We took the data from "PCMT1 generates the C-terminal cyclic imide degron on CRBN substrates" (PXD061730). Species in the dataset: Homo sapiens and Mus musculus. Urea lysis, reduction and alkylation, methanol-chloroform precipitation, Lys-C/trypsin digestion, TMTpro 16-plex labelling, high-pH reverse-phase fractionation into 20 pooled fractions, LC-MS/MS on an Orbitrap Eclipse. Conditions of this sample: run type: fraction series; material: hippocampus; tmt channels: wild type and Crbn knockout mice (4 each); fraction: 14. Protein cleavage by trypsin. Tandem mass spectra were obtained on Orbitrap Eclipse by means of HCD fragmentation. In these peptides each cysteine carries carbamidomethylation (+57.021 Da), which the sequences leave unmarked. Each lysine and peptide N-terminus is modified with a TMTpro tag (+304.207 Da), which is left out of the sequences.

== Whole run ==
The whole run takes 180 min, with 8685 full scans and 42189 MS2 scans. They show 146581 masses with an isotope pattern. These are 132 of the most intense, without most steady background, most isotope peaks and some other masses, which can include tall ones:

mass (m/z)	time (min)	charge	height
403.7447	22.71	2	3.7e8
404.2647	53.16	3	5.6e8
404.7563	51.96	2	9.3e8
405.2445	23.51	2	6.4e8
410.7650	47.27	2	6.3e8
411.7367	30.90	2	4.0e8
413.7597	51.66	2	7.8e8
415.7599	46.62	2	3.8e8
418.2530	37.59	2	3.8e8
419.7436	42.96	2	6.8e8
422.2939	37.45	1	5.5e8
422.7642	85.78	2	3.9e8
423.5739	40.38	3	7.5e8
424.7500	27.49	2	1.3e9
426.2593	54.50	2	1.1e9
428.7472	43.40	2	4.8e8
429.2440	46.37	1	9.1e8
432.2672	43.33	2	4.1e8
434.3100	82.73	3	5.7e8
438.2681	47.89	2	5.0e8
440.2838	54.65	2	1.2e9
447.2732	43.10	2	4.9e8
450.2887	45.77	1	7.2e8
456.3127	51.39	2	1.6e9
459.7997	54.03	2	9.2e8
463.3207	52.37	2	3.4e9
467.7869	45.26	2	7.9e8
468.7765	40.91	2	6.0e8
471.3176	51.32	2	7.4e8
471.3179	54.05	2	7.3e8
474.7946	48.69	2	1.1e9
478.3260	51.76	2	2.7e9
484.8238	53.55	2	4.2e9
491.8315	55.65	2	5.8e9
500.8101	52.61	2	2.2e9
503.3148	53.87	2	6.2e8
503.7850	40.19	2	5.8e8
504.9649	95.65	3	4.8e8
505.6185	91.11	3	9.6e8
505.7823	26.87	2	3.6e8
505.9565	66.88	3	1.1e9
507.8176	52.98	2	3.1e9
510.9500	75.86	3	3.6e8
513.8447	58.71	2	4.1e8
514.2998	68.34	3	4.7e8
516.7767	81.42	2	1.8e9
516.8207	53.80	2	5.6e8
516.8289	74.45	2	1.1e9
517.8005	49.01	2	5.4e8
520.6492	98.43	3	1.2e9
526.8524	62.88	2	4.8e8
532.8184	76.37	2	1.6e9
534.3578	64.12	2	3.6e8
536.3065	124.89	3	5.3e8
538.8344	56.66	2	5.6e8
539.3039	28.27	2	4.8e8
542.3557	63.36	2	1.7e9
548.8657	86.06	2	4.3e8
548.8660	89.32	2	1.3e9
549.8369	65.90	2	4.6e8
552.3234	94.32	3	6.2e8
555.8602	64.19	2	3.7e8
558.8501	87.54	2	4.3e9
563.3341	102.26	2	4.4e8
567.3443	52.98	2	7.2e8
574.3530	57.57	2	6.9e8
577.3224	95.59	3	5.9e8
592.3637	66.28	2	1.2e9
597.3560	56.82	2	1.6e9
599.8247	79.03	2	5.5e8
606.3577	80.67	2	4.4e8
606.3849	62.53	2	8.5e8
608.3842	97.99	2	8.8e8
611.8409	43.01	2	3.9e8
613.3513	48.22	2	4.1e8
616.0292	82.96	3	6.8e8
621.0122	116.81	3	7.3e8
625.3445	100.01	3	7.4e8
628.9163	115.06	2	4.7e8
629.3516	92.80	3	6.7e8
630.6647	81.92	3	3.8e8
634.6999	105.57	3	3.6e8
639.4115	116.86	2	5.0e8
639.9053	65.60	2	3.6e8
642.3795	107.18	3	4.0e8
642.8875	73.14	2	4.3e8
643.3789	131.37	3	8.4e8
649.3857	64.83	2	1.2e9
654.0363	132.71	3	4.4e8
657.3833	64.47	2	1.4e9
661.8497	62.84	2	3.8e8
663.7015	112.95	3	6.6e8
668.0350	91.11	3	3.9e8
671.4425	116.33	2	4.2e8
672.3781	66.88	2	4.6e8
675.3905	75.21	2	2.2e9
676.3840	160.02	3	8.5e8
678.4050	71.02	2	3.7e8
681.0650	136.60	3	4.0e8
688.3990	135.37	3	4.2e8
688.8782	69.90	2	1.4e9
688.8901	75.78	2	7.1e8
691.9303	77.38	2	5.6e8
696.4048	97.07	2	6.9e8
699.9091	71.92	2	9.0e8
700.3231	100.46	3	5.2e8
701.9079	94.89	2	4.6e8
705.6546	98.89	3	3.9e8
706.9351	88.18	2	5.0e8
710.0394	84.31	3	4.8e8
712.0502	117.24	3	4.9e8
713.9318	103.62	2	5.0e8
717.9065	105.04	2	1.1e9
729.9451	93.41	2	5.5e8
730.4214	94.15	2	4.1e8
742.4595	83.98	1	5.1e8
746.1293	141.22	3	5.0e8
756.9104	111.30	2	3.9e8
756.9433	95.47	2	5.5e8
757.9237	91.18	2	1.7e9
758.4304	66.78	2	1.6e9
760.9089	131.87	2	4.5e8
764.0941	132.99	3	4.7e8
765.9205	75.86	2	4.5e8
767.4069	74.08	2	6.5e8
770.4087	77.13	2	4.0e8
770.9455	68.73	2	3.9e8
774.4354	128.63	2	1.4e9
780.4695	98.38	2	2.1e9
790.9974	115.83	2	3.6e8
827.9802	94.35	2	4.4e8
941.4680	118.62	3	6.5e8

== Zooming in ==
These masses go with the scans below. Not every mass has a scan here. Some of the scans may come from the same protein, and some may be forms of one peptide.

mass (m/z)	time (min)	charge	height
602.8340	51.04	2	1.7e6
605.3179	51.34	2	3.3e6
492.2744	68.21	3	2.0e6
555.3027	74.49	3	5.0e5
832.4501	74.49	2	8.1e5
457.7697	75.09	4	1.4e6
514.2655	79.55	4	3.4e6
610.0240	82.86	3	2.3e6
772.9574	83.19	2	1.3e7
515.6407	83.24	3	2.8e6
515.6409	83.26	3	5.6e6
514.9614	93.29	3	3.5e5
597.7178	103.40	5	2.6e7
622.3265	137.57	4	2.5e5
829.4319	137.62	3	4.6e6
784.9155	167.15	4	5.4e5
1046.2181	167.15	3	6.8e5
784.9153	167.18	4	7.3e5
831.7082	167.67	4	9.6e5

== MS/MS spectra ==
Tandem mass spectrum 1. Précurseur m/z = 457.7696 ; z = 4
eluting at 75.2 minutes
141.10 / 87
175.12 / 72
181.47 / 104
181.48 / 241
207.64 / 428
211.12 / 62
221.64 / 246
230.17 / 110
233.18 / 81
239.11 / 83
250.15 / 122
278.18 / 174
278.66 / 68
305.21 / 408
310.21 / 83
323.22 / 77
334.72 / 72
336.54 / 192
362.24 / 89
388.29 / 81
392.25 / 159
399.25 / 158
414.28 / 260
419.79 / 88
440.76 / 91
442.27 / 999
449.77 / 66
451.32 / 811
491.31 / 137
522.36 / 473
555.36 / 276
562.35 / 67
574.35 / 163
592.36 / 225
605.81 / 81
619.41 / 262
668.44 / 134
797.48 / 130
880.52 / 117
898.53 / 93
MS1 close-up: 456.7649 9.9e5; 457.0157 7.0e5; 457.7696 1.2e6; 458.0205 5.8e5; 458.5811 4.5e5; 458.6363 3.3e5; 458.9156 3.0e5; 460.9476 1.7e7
Explained peaks: {"451.32": "y1", "522.36": "y2", "619.41": "y3", "310.21": "y3++", "442.27": "b1", "221.64": "b1++", "555.36": "b2", "278.18": "b2++", "668.44": "b3", "334.72": "b3++", "797.48": "b4", "399.25": "b4++", "898.53": "b5", "449.77": "b5++", "880.52": "b5-H2O", "440.76": "b5-H2O++", "414.28": "a1", "211.12": "internal-TH-CO", "239.11": "internal-TH", "305.21": "whole tag"}
Proposed peptide: HLLETHSSPAK
Reliability: near certain
Protein: Aftiphilin (Aftph, Q80WT5)

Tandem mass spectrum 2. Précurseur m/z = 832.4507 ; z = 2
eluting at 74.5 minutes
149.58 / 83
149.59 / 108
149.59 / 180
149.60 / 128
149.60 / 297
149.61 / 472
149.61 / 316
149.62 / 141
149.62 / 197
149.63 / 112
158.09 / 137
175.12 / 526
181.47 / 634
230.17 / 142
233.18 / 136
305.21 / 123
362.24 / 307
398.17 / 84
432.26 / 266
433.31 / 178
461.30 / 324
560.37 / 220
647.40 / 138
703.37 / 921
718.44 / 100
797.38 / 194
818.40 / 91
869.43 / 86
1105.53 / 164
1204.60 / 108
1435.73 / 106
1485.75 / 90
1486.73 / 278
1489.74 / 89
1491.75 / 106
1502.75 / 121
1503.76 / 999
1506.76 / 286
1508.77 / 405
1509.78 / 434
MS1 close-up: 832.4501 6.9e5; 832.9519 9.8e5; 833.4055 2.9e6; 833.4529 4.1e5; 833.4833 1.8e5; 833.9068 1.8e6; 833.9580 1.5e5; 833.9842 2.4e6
Explained peaks: {"175.12": "y1", "703.37": "y6", "818.40": "y7", "362.24": "b1", "461.30": "b2", "560.37": "b3", "647.40": "b4", "718.44": "b5", "158.09": "y1-NH3", "433.31": "a2", "305.21": "whole tag"}
Proposed peptide: GVVSAQDASLQER
Reliability: near certain
Protein: Centriolar coiled-coil protein of 110 kDa (Ccp110, Q7TSH4)

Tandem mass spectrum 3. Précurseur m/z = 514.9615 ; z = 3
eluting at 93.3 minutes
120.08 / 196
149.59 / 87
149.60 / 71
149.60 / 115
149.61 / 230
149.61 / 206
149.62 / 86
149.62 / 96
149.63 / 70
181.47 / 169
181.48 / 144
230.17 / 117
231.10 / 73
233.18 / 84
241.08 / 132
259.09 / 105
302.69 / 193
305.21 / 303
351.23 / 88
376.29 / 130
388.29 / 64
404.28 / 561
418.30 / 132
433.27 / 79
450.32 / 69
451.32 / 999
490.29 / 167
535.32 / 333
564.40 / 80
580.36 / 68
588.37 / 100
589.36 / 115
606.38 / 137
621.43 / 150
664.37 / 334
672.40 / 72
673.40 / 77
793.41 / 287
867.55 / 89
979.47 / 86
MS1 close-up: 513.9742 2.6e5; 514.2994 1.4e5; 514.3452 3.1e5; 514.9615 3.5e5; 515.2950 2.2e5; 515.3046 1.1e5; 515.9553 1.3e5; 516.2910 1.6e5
Explained peaks: {"451.32": "y1", "564.40": "y2", "621.43": "y3", "404.28": "b1", "535.32": "b2", "664.37": "b3", "793.41": "b4", "979.47": "b6", "376.29": "a1", "231.10": "internal-EE-CO", "241.08": "internal-EE-H2O", "259.09": "internal-EE", "305.21": "whole tag"}
Proposed peptide: VMEEEGLK
Reliability: near certain
Protein: Serine/threonine-protein kinase 38 (Stk38, Q91VJ4)

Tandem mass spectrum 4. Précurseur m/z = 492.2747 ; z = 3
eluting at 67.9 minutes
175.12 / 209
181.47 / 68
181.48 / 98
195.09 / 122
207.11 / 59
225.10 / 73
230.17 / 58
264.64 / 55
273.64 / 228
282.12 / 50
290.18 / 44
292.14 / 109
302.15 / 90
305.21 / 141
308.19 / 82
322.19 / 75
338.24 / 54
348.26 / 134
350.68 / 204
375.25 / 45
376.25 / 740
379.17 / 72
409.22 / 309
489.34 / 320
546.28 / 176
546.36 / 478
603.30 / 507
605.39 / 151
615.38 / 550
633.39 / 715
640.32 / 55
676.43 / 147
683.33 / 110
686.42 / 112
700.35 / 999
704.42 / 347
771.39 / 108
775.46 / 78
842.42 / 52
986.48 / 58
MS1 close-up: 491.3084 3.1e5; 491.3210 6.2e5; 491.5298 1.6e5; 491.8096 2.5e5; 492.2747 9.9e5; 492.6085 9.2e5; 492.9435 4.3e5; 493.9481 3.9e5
Explained peaks: {"175.12": "y1", "322.19": "y2", "409.22": "y3", "546.28": "y4", "273.64": "y4++", "603.30": "y5", "302.15": "y5++", "700.35": "y6", "350.68": "y6++", "771.39": "y7", "842.42": "y8", "986.48": "y10", "376.25": "b1", "489.34": "b2", "546.36": "b3", "633.39": "b4", "704.42": "b5", "775.46": "b6", "264.64": "y4-H2O++", "683.33": "y6-NH3", "615.38": "b4-H2O", "686.42": "b5-H2O", "348.26": "a1", "605.39": "a4", "676.43": "a5", "195.09": "internal-GH", "225.10": "internal-HS", "282.12": "internal-GHS", "292.14": "internal-PGH", "379.17": "internal-PGHS", "305.21": "whole tag"}
Proposed peptide: AIGSAAPGHSFR
Reliability: near certain
Protein: Diacylglycerol kinase theta (Dgkq, Q6P5E8)

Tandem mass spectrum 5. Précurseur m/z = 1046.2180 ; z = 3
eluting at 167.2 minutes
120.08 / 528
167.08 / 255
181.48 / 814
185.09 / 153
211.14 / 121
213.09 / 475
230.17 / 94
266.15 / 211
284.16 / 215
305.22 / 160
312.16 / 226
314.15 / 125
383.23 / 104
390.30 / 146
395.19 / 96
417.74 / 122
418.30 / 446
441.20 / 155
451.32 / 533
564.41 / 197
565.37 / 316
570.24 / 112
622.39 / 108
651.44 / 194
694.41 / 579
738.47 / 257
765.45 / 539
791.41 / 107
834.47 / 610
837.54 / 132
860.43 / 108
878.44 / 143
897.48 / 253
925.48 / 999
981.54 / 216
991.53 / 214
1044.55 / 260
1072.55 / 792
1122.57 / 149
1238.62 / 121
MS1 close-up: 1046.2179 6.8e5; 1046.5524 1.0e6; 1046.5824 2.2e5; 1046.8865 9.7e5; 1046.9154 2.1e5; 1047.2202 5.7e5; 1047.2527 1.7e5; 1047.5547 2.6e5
Explained peaks: {"451.32": "y1", "564.41": "y2", "651.44": "y3", "738.47": "y4", "837.54": "y5", "418.30": "b1", "565.37": "b2", "694.41": "b3", "765.45": "b4", "925.48": "b5", "1072.55": "b6", "1238.62": "b8-H2O", "390.30": "a1", "897.48": "a5", "1044.55": "a6", "167.08": "internal-PS-H2O", "185.09": "internal-PS", "213.09": "internal-PD", "266.15": "internal-PSV-H2O", "284.16": "internal-PSV", "312.16": "internal-VPD", "441.20": "internal-PDVE", "570.24": "internal-PDVEE", "120.08": "imm(F)", "305.22": "whole tag"}
Proposed peptide: IFEACFPSVFVPDVEEEVSSLK
Reliability: near certain
Protein: Aftiphilin (Aftph, Q80WT5)

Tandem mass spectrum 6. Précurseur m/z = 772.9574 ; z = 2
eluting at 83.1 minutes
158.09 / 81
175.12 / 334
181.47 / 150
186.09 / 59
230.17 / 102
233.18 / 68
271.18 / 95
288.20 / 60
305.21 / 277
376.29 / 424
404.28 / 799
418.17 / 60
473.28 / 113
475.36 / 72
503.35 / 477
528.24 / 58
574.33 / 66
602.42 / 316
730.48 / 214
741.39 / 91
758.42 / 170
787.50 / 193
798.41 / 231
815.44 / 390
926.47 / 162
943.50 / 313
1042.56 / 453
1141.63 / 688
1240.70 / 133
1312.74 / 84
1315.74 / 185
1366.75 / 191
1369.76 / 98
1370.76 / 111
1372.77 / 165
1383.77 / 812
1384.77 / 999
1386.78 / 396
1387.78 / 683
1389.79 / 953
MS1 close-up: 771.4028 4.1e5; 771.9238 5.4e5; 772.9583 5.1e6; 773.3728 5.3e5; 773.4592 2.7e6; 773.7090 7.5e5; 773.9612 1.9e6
Explained peaks: {"175.12": "y1", "288.20": "y2", "473.28": "y4", "574.33": "y5", "758.42": "y7", "815.44": "y8", "943.50": "y9", "1042.56": "y10", "1141.63": "y11", "404.28": "b1", "503.35": "b2", "602.42": "b3", "730.48": "b4", "787.50": "b5", "158.09": "y1-NH3", "271.18": "y2-NH3", "741.39": "y7-NH3", "798.41": "y8-NH3", "926.47": "y9-NH3", "376.29": "a1", "475.36": "a2", "186.09": "internal-QG", "305.21": "whole tag"}
Proposed peptide: VVVQGPSTGQLR
Reliability: near certain
Protein: Aftiphilin (Aftph, Q80WT5)

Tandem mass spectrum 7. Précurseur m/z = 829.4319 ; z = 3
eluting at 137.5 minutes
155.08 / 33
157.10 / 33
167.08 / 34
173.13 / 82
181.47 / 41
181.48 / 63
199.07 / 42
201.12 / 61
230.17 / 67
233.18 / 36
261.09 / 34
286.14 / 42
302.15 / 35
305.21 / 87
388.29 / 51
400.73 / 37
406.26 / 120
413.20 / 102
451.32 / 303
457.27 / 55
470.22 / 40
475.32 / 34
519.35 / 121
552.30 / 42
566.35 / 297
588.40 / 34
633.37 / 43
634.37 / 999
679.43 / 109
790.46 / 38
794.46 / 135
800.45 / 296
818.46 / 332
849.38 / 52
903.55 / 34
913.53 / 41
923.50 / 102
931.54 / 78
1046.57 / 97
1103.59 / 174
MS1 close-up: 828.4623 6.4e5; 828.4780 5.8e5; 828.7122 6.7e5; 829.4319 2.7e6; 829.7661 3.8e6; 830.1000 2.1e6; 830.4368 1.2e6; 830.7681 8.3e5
Explained peaks: {"451.32": "y1", "566.35": "y2", "679.43": "y3", "794.46": "y4", "923.50": "y5", "406.26": "b1", "519.35": "b2", "634.37": "b3", "818.46": "b5", "931.54": "b6", "1046.57": "b7", "1103.59": "b8", "800.45": "b5-H2O", "913.53": "b6-H2O", "790.46": "a5", "903.55": "a6", "173.13": "internal-SI-CO", "201.12": "internal-SI", "261.09": "internal-ME", "286.14": "internal-IDG", "413.20": "internal-LDPS", "470.22": "internal-PSIDG", "305.21": "whole tag"}
Proposed peptide: TLDPSIDGMESLEDLDK
Reliability: near certain
Protein: Aftiphilin (Aftph, Q80WT5)

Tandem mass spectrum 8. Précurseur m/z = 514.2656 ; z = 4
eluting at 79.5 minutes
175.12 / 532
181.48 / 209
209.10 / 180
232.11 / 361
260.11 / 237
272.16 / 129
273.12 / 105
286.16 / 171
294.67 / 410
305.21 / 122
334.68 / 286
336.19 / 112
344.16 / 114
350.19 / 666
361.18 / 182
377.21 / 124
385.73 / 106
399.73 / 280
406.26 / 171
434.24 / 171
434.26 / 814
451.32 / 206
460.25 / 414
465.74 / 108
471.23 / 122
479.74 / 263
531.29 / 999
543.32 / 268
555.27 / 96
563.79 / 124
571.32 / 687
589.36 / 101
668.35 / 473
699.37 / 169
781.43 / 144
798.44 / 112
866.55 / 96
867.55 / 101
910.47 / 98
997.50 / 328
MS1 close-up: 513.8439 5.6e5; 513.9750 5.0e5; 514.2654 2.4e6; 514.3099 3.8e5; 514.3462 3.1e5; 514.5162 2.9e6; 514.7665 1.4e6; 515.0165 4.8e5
Explained peaks: {"175.12": "y1", "361.18": "y3", "460.25": "y4", "531.29": "y5", "668.35": "y6", "334.68": "y6++", "781.43": "y7", "910.47": "y8", "997.50": "y9", "434.26": "b1", "571.32": "b2", "286.16": "b2++", "699.37": "b3", "350.19": "b3++", "798.44": "b4", "399.73": "b4++", "479.74": "b5++", "273.12": "y2-NH3", "344.16": "y3-NH3", "471.23": "b5-NH3++", "563.79": "b7-H2O++", "406.26": "a1", "543.32": "a2", "209.10": "internal-HA", "232.11": "internal-VC-CO", "260.11": "internal-VC", "305.21": "whole tag"}
Proposed peptide: EHQVCVSEIHAVADR
Reliability: near certain
Protein: Aftiphilin (Aftph, Q80WT5)

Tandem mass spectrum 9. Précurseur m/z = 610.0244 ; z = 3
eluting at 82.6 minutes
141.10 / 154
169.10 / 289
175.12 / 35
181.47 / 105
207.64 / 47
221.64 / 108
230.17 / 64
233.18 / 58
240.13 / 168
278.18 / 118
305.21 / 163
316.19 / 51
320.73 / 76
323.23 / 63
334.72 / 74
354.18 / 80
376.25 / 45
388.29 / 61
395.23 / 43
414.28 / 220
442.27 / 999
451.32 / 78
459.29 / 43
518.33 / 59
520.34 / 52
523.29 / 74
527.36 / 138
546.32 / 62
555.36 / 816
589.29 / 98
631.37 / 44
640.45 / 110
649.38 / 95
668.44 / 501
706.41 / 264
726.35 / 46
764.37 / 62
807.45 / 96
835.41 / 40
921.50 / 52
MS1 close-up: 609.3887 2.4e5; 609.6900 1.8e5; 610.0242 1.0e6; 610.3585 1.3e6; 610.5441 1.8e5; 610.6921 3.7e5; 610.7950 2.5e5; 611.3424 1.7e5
The same neutral mass as scan 1, at another charge, but 7 min later. Shared peaks include that scan's b1, b1++, b2, b2++, b3, b3++ and y1.
Explained peaks: {"451.32": "y1", "442.27": "b1", "221.64": "b1++", "555.36": "b2", "278.18": "b2++", "668.44": "b3", "334.72": "b3++", "414.28": "a1", "527.36": "a2", "640.45": "a3", "141.10": "internal-PA-CO", "169.10": "internal-PA", "305.21": "whole tag"}
Proposed peptide: HLLETHSSPAK
Reliability: likely
Protein: Aftiphilin (Aftph, Q80WT5), if the peptide is right

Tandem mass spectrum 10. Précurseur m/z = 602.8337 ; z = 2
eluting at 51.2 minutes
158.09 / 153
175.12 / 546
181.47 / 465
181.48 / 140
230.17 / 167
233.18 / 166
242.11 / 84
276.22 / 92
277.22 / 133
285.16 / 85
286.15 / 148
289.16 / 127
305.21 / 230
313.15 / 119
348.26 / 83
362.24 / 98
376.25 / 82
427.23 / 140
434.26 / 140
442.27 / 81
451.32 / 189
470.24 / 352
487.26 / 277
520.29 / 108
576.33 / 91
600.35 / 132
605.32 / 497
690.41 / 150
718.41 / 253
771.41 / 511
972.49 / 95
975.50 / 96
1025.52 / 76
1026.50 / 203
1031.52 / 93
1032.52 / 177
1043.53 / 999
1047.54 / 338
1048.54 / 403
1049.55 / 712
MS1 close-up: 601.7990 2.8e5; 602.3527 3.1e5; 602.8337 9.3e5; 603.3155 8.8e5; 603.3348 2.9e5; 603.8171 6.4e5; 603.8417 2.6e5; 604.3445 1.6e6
Explained peaks: {"175.12": "y1", "487.26": "y5", "600.35": "y6", "771.41": "y8", "434.26": "b1", "605.32": "b3", "718.41": "b4", "158.09": "y1-NH3", "286.15": "y3-NH3", "470.24": "y5-NH3", "690.41": "a4", "242.11": "internal-PSG", "285.16": "internal-GNL", "313.15": "internal-PSGA", "305.21": "whole tag"}
Proposed peptide: EGNLPSGAR
Reliability: near certain
Protein: Diacylglycerol kinase theta (Dgkq, Q6P5E8)

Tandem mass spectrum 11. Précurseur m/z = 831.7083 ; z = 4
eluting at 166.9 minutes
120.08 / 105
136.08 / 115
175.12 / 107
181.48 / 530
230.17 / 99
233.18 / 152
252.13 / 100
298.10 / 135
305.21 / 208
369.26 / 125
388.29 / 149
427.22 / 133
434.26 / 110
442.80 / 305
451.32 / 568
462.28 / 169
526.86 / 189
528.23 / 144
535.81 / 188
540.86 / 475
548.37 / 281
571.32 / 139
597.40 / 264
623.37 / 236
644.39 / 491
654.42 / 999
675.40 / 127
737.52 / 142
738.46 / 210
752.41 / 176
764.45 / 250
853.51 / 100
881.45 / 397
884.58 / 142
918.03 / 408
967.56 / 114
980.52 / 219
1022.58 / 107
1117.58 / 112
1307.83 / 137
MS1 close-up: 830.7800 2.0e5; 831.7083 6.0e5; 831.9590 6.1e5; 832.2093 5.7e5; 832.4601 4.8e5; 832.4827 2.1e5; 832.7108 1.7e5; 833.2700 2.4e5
Explained peaks: {"451.32": "y1", "623.37": "y3", "752.41": "y4", "881.45": "y5", "980.52": "y6", "1117.58": "y7", "737.52": "b1", "369.26": "b1++", "884.58": "b2", "442.80": "b2++", "540.86": "b4++", "597.40": "b5++", "1307.83": "b6", "654.42": "b6++", "738.46": "b8++", "853.51": "b10++", "918.03": "b11++", "967.56": "b12++", "298.10": "internal-CH", "528.23": "internal-PATEE", "120.08": "imm(F)", "305.21": "whole tag"}
Proposed peptide: KFPVLNPATEEVICHVEEGDK
Reliability: near certain
Protein: Aldehyde dehydrogenase 1A1 (Aldh1a1, P24549) (or a close relative)

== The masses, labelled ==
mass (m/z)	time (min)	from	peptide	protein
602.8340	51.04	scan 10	EGNLPSGAR	Dgkq
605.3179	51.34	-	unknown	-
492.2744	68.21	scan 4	AIGSAAPGHSFR	Dgkq
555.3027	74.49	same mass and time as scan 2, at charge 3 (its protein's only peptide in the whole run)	GVVSAQDASLQER	Ccp110 (rests on one peptide)
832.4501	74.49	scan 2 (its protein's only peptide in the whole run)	GVVSAQDASLQER	Ccp110 (rests on one peptide)
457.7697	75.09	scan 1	HLLETHSSPAK	Aftph
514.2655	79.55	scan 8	EHQVCVSEIHAVADR	Aftph
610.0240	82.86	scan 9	HLLETHSSPAK (uncertain)	Aftph, if the peptide is right
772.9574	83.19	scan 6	VVVQGPSTGQLR	Aftph
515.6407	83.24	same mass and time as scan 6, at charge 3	VVVQGPSTGQLR	Aftph
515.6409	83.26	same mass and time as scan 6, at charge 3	VVVQGPSTGQLR	Aftph
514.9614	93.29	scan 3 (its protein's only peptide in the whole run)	VMEEEGLK	Stk38 (rests on one peptide)
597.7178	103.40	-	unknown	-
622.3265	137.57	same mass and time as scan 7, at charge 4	TLDPSIDGMESLEDLDK	Aftph
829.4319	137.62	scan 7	TLDPSIDGMESLEDLDK	Aftph
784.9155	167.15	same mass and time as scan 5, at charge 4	IFEACFPSVFVPDVEEEVSSLK	Aftph
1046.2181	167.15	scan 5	IFEACFPSVFVPDVEEEVSSLK	Aftph
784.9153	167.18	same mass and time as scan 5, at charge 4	IFEACFPSVFVPDVEEEVSSLK	Aftph
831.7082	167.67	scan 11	KFPVLNPATEEVICHVEEGDK	Aldh1a1 (or a close relative)

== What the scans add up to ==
- Scans 1, 5, 6, 7 and 8: 5 peptides of Aftiphilin (Aftph, Q80WT5). These scans cover residues 120-148, 294-308 and 651-683 of its 931 residues. Scan 9 may belong here too.
- Scans 4 and 10: 2 peptides of Diacylglycerol kinase theta (Dgkq, Q6P5E8). These scans cover residues 47-58 and 182-190 of its 934 residues.